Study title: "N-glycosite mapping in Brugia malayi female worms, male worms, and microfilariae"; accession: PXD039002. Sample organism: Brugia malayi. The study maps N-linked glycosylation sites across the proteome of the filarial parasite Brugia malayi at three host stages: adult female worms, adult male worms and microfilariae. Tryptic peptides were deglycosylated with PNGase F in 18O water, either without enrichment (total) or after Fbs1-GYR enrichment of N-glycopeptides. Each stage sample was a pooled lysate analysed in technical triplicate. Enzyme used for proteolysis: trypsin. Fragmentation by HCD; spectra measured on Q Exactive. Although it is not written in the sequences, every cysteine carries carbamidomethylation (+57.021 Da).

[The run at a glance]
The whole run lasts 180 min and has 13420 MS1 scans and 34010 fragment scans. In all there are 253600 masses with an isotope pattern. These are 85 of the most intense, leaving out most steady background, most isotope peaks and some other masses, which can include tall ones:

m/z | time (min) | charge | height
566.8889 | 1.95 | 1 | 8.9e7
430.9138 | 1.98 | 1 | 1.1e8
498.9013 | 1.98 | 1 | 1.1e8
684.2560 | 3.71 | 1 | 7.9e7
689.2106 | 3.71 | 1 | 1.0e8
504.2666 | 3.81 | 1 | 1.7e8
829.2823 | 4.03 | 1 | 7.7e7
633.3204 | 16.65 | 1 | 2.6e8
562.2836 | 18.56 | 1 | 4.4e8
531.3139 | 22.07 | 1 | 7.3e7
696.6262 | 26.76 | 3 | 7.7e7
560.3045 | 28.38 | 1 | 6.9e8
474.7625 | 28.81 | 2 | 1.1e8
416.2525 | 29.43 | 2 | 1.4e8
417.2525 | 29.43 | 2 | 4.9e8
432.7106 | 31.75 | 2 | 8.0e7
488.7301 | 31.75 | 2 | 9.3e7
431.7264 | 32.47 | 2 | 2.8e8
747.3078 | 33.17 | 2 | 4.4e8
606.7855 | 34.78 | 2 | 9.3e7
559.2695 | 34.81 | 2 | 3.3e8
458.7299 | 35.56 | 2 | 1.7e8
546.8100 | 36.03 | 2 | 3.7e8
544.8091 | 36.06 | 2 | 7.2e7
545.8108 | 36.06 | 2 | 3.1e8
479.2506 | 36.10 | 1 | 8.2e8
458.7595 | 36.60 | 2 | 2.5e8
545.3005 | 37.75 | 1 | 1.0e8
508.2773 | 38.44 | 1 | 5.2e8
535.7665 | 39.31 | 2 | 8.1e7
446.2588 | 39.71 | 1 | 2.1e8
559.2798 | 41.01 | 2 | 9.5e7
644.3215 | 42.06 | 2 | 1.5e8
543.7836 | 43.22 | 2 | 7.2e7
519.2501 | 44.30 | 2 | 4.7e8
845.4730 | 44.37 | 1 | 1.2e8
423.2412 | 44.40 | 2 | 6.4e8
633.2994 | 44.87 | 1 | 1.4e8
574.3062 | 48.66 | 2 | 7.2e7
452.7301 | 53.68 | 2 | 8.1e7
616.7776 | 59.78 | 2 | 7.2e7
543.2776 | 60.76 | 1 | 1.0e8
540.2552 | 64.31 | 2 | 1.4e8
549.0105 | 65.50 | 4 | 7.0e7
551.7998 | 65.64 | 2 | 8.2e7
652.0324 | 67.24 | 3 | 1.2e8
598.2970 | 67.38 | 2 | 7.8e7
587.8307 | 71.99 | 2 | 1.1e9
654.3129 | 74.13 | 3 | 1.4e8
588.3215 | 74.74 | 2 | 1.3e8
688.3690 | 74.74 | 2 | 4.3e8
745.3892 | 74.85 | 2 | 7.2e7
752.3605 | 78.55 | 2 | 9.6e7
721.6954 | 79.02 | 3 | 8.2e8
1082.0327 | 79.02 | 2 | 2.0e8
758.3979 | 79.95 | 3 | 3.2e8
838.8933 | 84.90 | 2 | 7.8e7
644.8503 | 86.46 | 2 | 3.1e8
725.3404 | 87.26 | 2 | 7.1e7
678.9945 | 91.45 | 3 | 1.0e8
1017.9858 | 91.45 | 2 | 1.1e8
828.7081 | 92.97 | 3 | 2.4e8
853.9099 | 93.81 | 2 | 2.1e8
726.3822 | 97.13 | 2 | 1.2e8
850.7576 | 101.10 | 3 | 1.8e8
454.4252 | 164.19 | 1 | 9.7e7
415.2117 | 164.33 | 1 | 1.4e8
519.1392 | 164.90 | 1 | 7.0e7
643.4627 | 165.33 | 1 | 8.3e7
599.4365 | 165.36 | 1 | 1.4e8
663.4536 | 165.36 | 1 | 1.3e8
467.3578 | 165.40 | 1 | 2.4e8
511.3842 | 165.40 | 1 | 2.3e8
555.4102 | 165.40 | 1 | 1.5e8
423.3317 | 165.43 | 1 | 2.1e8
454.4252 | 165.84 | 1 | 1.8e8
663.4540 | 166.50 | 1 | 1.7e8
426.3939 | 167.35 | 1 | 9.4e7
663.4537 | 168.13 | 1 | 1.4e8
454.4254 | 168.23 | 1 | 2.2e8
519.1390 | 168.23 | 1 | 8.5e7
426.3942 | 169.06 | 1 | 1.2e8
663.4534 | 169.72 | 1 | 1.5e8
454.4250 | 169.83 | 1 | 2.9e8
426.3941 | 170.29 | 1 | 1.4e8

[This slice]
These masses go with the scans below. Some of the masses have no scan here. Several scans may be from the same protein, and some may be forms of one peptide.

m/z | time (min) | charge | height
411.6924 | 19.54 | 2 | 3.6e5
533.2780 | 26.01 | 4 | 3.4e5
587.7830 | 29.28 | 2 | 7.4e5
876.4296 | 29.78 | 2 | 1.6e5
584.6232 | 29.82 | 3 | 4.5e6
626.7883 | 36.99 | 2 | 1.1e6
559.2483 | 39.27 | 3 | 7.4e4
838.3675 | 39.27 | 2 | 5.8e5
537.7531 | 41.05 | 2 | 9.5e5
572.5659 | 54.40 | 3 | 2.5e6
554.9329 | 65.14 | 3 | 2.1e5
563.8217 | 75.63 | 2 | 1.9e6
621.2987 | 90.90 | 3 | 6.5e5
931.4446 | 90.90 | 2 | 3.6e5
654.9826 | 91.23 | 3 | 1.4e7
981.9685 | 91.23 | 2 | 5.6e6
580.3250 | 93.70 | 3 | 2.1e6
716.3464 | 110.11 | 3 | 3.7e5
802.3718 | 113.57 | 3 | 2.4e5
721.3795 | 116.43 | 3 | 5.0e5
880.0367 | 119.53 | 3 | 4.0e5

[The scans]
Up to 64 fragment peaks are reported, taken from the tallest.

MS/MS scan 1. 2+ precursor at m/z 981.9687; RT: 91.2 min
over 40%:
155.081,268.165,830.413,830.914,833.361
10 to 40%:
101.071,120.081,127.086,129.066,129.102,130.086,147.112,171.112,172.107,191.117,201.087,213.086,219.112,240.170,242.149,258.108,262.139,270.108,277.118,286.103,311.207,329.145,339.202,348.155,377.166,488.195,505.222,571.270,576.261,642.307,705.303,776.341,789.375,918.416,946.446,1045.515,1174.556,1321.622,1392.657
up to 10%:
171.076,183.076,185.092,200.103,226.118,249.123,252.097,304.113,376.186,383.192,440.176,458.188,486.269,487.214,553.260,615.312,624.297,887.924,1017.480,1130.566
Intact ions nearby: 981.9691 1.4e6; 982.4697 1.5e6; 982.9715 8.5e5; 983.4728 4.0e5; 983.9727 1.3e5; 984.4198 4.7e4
Peak assignments:
101.071,Imm-Q
120.081,Imm-F
127.086,internal PG-28
129.066,internal GA
129.102,y1-18
130.086,y1-17
147.112,y1
155.081,internal PG
171.076,b2-18
171.112,internal GL
172.107,internal AQ-28
183.076,internal AE-18
185.092,internal DP-28
191.117,internal AF-28
200.103,internal AQ
201.087,internal AE
213.086,internal DP
219.112,internal AF
242.149,internal GLA
249.123,internal FE-28
258.108,internal GAE
262.139,y2
268.165,internal PGL
270.108,internal DPG
277.118,internal FE
286.103,b3-18
304.113,b3
329.145,internal EAQ
339.202,internal PGLA
348.155,internal AFE
376.186,internal FEV
377.166,y3
383.192,internal DPGL
440.176,b5-18
458.188,b5
486.269,internal PGLAF
487.214,y4-18
488.195,y4-17
505.222,y4
553.260,b6-18
571.270,b6
576.261,y5
615.312,internal PGLAFE
624.297,b7-18
642.307,b7
705.303,y6
776.341,y7
789.375,b8
830.413,y16(2+)
830.914,y16(2+)+i
833.361,y8
887.924,y17(2+)
918.416,b9
946.446,y9
1017.480,b10
1045.515,y10
1130.566,b11
1174.556,y11
1321.622,y12
1392.657,y13
Putative IDs: {"TSDPGLAFEVIGAEAQDDK": 0.99}

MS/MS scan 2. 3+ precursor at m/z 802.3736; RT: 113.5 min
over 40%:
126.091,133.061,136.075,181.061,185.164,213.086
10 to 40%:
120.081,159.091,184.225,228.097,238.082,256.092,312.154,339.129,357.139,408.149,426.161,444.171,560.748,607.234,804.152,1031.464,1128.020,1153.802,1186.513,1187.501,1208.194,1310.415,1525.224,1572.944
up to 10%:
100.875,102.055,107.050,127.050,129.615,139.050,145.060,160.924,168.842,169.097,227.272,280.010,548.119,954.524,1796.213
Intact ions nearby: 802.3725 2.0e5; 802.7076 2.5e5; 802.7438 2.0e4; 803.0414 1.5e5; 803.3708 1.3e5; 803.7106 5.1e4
Peak assignments: none made
Putative IDs: no reliable match

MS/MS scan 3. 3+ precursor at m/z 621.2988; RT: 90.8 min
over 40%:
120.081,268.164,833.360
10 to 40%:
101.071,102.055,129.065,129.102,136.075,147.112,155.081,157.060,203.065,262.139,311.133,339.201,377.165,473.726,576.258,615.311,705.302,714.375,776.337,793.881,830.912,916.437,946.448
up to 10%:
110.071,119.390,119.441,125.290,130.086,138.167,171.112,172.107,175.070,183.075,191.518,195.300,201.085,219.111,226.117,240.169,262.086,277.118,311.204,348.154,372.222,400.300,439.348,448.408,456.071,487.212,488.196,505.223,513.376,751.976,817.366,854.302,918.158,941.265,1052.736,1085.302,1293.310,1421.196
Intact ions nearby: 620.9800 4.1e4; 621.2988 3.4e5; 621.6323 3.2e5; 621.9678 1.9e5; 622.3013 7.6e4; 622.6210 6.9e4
Against scan 1, the neutral mass is about 101.05 Da lighter. Recurring here: that scan's y2, y3, y4, y5, y6, y7, y8 and y9. Shifted by that mass: that scan's b3 to 203.065 (b2 here), b9 to 817.366 (b8 here), b10 to 916.437 (b9 here).
Peak assignments:
101.071,Imm-Q
102.055,Imm-E
120.081,Imm-F
129.065,internal GA
129.102,y1-18
130.086,y1-17
147.112,y1
155.081,internal PG
171.112,internal GL
175.070,a2
183.075,internal AE-18
201.085,internal AE
203.065,b2
219.111,internal AF
262.139,y2
268.164,internal PGL
277.118,internal FE
339.201,internal PGLA
348.154,internal AFE
377.165,y3
473.726,y9(2+)
487.212,y4-18
488.196,y4-17
505.223,y4
576.258,y5
615.311,internal PGLAFE
705.302,y6
776.337,y7
817.366,b8
833.360,y8
916.437,b9
946.448,y9
Putative IDs: {"SDPGLAFEVIGAEAQDDK": 0.99}

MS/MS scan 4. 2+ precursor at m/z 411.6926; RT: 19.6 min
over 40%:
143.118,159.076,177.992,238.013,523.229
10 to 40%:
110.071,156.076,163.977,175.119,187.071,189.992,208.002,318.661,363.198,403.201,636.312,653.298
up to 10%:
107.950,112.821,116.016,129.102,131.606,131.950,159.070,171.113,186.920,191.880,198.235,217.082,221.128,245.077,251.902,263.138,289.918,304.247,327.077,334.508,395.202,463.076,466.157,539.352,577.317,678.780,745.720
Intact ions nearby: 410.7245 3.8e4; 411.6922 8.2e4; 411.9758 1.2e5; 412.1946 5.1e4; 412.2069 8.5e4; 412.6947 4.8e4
Peak assignments:
159.076,a2
175.119,y1
187.071,b2
318.661,y5(2+)
363.198,y3
523.229,y4
636.312,y5
Putative IDs: {"DAICTSR": 0.50, "anything else": 0.50}

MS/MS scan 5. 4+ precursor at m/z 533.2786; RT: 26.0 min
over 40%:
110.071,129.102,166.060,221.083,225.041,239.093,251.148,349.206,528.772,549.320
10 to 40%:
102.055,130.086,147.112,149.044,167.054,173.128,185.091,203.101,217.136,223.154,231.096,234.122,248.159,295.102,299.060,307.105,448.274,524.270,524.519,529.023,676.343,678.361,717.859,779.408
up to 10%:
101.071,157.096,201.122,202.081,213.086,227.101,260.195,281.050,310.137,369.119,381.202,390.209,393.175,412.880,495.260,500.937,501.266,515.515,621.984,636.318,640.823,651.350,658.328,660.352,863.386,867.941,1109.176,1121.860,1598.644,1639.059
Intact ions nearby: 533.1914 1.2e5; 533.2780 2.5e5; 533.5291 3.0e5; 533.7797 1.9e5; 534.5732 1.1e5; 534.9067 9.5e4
Peak assignments:
102.055,Imm-E
110.071,Imm-H
129.102,y1-18
130.086,y1-17
147.112,y1
173.128,internal TV-28
185.091,internal TT-18
201.122,internal TV
203.101,internal TT
213.086,internal ET-18
223.154,a2
227.101,internal PE
231.096,internal ET
248.159,y2
251.148,b2
349.206,y3
381.202,y7-18(2+)
390.209,y7(2+)
448.274,y4
501.266,internal KEDK
528.772,precursor-18(4+)
529.023,precursor-17(4+)
549.320,y5
640.823,b11(2+)
660.352,y6-18
676.343,b12(2+)
678.361,y6
717.859,b13-18(2+)
779.408,y7
Putative IDs: {"LHKEDKPETTTATETVTTK": 0.99}

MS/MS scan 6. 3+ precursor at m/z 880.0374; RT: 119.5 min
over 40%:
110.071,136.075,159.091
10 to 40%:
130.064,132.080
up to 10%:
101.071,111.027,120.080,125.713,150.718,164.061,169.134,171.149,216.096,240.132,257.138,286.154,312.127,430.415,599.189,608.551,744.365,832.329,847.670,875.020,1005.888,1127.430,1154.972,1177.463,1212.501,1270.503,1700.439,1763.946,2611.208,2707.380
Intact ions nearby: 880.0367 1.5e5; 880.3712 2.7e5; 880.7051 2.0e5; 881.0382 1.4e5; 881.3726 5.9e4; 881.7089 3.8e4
Peak assignments: none made
Putative IDs: unidentified

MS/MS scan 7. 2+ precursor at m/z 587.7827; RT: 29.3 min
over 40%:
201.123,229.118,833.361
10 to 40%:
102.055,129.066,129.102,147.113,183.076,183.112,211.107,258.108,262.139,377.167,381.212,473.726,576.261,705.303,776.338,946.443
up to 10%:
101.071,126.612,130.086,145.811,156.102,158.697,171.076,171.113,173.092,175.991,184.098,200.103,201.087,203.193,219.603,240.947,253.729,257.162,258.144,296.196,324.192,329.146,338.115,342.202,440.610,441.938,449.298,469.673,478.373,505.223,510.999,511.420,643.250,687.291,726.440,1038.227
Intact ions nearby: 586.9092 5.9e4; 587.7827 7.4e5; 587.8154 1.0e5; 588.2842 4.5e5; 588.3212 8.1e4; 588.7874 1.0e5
Relative to scan 3, this peptide measures about 687.32 Da lighter. Shared peaks include scan 3's y3, y4, y5, y6, y7, y8, y9 and y9(2+). Shifted by that mass: scan 3's b9 to 229.118 (b2 here).
Peak assignments:
101.071,Imm-Q
102.055,a1
129.066,internal GA
129.102,y1-18
130.086,y1-17
147.113,y1
171.113,internal IG
173.092,internal AE-28
183.076,internal AE-18
200.103,internal AQ
201.087,internal AE
201.123,a2
211.107,b2-18
229.118,b2
258.108,internal GAE
262.139,y2
324.192,b3-18
329.146,internal EAQ
342.202,b3
377.167,y3
381.212,b4-18
473.726,y9(2+)
505.223,y4
576.261,y5
687.291,y6-18
705.303,y6
776.338,y7
833.361,y8
946.443,y9
Putative IDs: {"EVIGAEAQDDK": 0.99}

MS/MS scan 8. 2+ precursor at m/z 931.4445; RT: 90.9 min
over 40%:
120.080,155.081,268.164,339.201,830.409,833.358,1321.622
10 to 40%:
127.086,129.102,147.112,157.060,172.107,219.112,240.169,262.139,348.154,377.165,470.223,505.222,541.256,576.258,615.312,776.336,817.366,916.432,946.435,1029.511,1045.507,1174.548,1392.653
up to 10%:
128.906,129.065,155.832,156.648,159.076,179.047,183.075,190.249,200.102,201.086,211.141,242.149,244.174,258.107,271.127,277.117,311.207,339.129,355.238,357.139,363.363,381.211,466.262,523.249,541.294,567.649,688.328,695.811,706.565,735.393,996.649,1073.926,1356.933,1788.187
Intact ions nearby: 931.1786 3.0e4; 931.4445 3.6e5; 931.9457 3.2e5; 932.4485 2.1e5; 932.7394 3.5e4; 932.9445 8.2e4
The same neutral mass as scan 3, at another charge and at about the same time. The peaks in common include that scan's y1, y2, y3, y4, y5, y7, y8 and y9.
Peak assignments:
120.080,Imm-F
127.086,internal PG-28
129.065,internal GA
129.102,y1-18
147.112,y1
155.081,internal PG
172.107,internal AQ-28
183.075,internal AE-18
200.102,internal AQ
201.086,internal AE
219.112,internal AF
242.149,internal GLA
258.107,internal GAE
262.139,y2
268.164,internal PGL
277.117,internal FE
339.129,b4-18
339.201,internal PGLA
348.154,internal AFE
357.139,b4
377.165,y3
470.223,b5
505.222,y4
523.249,b6-18
541.256,b6
576.258,y5
615.312,internal PGLAFE
688.328,b7
776.336,y7
817.366,b8
830.409,y16(2+)
833.358,y8
916.432,b9
946.435,y9
1029.511,b10
1045.507,y10
1174.548,y11
1321.622,y12
1392.653,y13
Putative IDs: {"SDPGLAFEVIGAEAQDDK": 0.99}

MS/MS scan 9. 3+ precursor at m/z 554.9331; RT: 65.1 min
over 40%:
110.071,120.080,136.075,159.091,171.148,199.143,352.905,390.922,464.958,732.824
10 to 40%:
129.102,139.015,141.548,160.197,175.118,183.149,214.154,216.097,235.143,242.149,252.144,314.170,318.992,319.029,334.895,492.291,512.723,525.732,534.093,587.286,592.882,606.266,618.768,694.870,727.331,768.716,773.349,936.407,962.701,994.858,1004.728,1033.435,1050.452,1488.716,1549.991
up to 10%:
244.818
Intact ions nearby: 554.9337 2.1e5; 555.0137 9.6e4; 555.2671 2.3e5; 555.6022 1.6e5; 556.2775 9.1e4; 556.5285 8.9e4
Peak assignments:
110.071,Imm-H
136.075,Imm-Y
159.091,Imm-W
171.148,a2
175.118,y1
199.143,b2
314.170,b3
525.732,y10(2+)
587.286,y5
618.768,y11(2+)
732.824,y13(2+)
773.349,y7
936.407,y8
1033.435,y10-17
1050.452,y10
Putative IDs: {"VVDLWGGYADSTSHR": 0.99}

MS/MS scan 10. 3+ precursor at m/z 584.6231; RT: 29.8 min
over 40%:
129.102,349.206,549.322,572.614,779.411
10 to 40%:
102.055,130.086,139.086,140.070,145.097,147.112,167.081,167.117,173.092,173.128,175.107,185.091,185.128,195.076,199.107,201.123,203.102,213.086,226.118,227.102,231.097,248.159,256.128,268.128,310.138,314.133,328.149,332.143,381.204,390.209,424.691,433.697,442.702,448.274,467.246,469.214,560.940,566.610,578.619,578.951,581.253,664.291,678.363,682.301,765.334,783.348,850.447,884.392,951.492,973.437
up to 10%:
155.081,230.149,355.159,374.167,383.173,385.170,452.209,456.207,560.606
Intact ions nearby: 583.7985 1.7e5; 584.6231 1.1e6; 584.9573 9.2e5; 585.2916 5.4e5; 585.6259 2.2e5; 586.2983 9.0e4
Compared with scan 5, this peptide measures about 378.24 Da lighter. Shared peaks include scan 5's y1, y2, y3, y4, y5, y6, y7 and y7(2+).
Peak assignments:
102.055,a1
129.102,y1-18
130.086,y1-17
145.097,internal TA-28
147.112,y1
155.081,internal TA-18
173.092,internal TA
173.128,internal TV-28
175.107,y3(2+)
185.091,internal TT-18
201.123,internal TV
203.102,internal TT
213.086,internal ET-18
227.102,b4-17(2+)
230.149,y2-18
231.097,internal ET
248.159,y2
310.138,internal PET-18
314.133,internal ETT-18
328.149,internal PET
332.143,internal ETT
349.206,y3
355.159,b3-18
381.204,y7-18(2+)
390.209,y7(2+)
442.702,b8-18(2+)
448.274,y4
452.209,b4-18
467.246,y9-18(2+)
549.322,y5
578.619,precursor-18(3+)
578.951,precursor-18(3+)+i
581.253,b5-18
678.363,y6
682.301,b6-18
779.411,y7
783.348,b7-18
850.447,y8
884.392,b8-18
951.492,y9
973.437,b9
Putative IDs: {"EDKPETTTATETVTTK": 0.99}

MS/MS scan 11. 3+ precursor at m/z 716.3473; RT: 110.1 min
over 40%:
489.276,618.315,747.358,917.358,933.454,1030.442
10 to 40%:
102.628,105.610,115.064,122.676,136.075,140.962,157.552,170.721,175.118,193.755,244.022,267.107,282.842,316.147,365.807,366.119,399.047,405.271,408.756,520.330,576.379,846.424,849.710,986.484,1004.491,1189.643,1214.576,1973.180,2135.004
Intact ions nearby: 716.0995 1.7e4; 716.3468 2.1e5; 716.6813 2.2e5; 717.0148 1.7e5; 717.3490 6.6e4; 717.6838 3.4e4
Peak assignments:
136.075,Imm-Y
175.118,y1
267.107,b2
316.147,internal IDS
489.276,y4
618.315,y5
747.358,y6
846.424,y7
917.358,b8
933.454,y8
986.484,y9-18
1004.491,y9
1030.442,b9
1214.576,b11
Putative IDs: {"HEIDSGYDLLASVEESLNR": 0.99}

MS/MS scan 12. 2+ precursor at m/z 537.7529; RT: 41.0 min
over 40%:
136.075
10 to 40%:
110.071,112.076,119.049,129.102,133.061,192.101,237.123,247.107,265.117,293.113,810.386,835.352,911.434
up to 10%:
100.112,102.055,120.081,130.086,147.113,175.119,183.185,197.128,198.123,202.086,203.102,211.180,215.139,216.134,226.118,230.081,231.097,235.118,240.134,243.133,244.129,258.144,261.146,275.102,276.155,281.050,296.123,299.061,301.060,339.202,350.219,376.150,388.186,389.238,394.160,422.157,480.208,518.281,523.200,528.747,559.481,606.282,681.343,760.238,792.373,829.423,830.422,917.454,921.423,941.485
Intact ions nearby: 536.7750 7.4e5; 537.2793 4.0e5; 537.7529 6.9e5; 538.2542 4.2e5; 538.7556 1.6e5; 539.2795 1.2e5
Peak assignments:
102.055,Imm-E
129.102,y1-18
130.086,y1-17
136.075,Imm-Y
147.113,y1
203.102,internal TE-28
215.139,internal EI-28
231.097,internal TE
237.123,a2
243.133,internal EI
247.107,b2-18
258.144,y2-18
265.117,b2
275.102,internal EY-18
276.155,y2
293.113,internal EY
376.150,b3-18
389.238,y3
394.160,b3
422.157,internal EYE
518.281,y4
523.200,internal TEYE
528.747,precursor-18(2+)
681.343,y5
792.373,y6-18
810.386,y6
911.434,y7
Putative IDs: {"YTEYEIEK": 0.99}

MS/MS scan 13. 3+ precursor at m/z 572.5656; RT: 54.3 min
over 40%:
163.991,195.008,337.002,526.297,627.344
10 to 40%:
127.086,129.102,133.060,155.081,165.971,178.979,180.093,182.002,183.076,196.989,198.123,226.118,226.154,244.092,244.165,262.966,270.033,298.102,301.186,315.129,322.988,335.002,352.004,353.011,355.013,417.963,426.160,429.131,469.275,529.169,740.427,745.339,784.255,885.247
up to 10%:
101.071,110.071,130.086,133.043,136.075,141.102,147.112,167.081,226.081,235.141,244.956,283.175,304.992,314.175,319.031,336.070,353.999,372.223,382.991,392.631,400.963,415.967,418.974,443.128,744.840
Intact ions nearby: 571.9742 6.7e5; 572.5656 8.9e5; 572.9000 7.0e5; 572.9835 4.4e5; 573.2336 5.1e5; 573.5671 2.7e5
Peak assignments: none made
Putative IDs: unknown

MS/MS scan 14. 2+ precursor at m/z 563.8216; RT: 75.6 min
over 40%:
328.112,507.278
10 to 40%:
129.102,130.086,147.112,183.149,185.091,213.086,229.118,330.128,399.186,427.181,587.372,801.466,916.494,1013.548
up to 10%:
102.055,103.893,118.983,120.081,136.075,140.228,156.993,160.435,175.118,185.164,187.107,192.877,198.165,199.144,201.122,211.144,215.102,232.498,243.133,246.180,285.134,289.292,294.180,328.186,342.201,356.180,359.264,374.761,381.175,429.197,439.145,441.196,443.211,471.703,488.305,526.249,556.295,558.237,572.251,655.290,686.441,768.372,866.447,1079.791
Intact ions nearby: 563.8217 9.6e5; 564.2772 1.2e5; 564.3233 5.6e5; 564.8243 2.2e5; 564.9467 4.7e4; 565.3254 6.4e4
Peak assignments:
102.055,Imm-E
129.102,y1-18
130.086,y1-17
147.112,y1
183.149,a2
185.091,internal PD-28
187.107,internal DV-28
199.144,internal VV
201.122,internal VE-28
211.144,b2
213.086,internal PD
215.102,internal DV
229.118,internal VE
243.133,internal EL
246.180,y2
328.112,internal PDD
328.186,internal VVE
330.128,internal DDV
342.201,internal VEL
359.264,y3
427.181,internal PDDV
429.197,internal DDVV
441.196,b4
443.211,internal DVVE
488.305,y4
507.278,y9(2+)
526.249,internal PDDVV
587.372,y5
655.290,internal PDDVVE
686.441,y6
768.372,b7
801.466,y7
916.494,y8
1013.548,y9
Putative IDs: {"IPDDVVELVK": 0.99}

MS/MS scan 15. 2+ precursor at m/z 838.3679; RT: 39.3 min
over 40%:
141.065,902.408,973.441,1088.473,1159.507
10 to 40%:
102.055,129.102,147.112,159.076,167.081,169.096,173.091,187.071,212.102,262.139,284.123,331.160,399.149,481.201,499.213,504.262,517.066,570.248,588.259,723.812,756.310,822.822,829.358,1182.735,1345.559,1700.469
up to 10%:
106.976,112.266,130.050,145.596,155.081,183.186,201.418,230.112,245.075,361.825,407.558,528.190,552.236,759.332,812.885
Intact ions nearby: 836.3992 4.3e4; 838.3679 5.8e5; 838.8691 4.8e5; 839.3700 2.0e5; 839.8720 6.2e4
Peak assignments:
102.055,Imm-E
129.102,y1-18
141.065,b2-18
147.112,y1
155.081,internal TA-18
159.076,b2
169.096,internal AP
173.091,internal TA
187.071,internal GE
212.102,b3-18
230.112,b3
245.075,internal DE
262.139,y2
284.123,internal DAP
331.160,b4
399.149,internal PADD
499.213,b6-18
504.262,y4
528.190,internal PADDE
570.248,b7-18
588.259,b7
723.812,y14(2+)
756.310,b9-18
759.332,y15(2+)
829.358,precursor-18(2+)
902.408,y8
973.441,y9
1088.473,y10
1159.507,y11
1345.559,y13
Putative IDs: {"GTATGEADAPADDEIDK": 0.99}

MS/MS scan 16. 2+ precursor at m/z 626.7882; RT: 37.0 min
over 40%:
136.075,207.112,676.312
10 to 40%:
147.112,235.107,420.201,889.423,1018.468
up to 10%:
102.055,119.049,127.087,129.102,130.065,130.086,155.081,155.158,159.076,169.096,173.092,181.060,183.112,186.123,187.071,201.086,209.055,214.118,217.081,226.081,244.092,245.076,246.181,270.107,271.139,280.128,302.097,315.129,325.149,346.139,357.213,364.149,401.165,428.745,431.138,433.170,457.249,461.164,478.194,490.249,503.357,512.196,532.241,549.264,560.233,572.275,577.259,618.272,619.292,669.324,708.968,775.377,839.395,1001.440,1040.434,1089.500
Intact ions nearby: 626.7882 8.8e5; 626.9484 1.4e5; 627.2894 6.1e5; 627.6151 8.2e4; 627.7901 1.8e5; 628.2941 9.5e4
Peak assignments:
102.055,Imm-E
129.102,y1-18
130.086,y1-17
136.075,Imm-Y
147.112,y1
159.076,internal GE-28
173.092,internal AE-28
186.123,internal NV-28
187.071,internal GE
201.086,internal AE
207.112,a2
214.118,internal NV
217.081,internal ED-28
226.081,internal EN-18
235.107,b2
244.092,internal EN
245.076,internal ED
246.181,y2
271.139,internal NVG
302.097,internal GED
315.129,internal AEN
346.139,b3-18
357.213,y3-18
364.149,b3
401.165,internal VGED
431.138,internal GEDE
461.164,b4-17
478.194,b4
490.249,y4
549.264,a5
560.233,b5-17
577.259,b5
618.272,precursor-17(2+)
619.292,y5
676.312,y6
775.377,y7
889.423,y8
1001.440,y9-17
1018.468,y9
1089.500,y10
Putative IDs: {"YAENVGEDEVK": 0.99}

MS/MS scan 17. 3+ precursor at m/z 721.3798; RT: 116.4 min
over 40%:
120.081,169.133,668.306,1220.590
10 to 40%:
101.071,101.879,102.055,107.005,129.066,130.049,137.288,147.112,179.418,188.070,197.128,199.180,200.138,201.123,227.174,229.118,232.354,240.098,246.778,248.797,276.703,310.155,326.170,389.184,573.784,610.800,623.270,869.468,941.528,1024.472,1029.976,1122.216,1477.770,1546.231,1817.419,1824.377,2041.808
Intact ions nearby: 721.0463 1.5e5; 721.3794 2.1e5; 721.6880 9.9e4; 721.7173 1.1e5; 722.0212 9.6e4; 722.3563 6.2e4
Peak assignments:
101.071,Imm-Q
102.055,Imm-E
120.081,Imm-F
147.112,y1
199.180,a2
227.174,b2
326.170,internal PVE
389.184,y3-17
610.800,y10(2+)
668.306,y5
941.528,b9
1024.472,y8
1220.590,y10
Putative IDs: {"LLSTGEVIQPVEQVFDQMK selected as M+1": 0.90}

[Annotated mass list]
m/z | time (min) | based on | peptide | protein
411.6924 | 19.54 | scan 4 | DAICTSR (uncertain) | Bma-lsm-4, if the peptide is right
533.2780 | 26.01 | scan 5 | LHKEDKPETTTATETVTTK | Secreted protein (A8P0A7)
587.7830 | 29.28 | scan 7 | EVIGAEAQDDK | Secreted protein (A8P0A7)
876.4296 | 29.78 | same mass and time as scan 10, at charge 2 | EDKPETTTATETVTTK | Secreted protein (A8P0A7)
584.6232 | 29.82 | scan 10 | EDKPETTTATETVTTK | Secreted protein (A8P0A7)
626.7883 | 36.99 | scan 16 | YAENVGEDEVK | bma-gdh-1.2
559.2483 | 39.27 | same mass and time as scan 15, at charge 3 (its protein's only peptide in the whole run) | GTATGEADAPADDEIDK | Bm9163, isoform b (A0A0J9XQH6) (rests on one peptide)
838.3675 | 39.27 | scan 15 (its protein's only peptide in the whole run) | GTATGEADAPADDEIDK | Bm9163, isoform b (A0A0J9XQH6) (rests on one peptide)
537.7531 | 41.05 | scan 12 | YTEYEIEK | bma-gdh-1.2
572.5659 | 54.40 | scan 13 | unknown | -
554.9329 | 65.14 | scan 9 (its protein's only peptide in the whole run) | VVDLWGGYADSTSHR | Bma-lact-5 (rests on one peptide)
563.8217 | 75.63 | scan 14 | IPDDVVELVK | Bma-lsm-4
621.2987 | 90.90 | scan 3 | SDPGLAFEVIGAEAQDDK | Secreted protein (A8P0A7)
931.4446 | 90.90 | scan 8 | SDPGLAFEVIGAEAQDDK | Secreted protein (A8P0A7)
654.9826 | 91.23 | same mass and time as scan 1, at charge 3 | TSDPGLAFEVIGAEAQDDK | Secreted protein (A8P0A7)
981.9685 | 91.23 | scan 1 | TSDPGLAFEVIGAEAQDDK | Secreted protein (A8P0A7)
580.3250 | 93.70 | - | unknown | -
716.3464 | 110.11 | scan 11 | HEIDSGYDLLASVEESLNR | bma-gdh-1.2
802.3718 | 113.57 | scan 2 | unknown | -
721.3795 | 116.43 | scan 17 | LLSTGEVIQPVEQVFDQMK selected as M+1 | bma-gdh-1.2
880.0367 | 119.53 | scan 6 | unknown | -

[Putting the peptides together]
- Scans 1, 3, 5, 7, 8 and 10: 5 peptides of Secreted protein (Bm1_13345, A8P0A7). These scans cover residues 20-38 and 110-128 of its 130 residues.
- Scans 11, 12, 16 and 17: 4 peptides of Glutamate dehydrogenase (bma-gdh-1.2, A0A0K0JY49). These scans cover residues 8-26, 123-133, 164-171 and 432-450 of its 529 residues.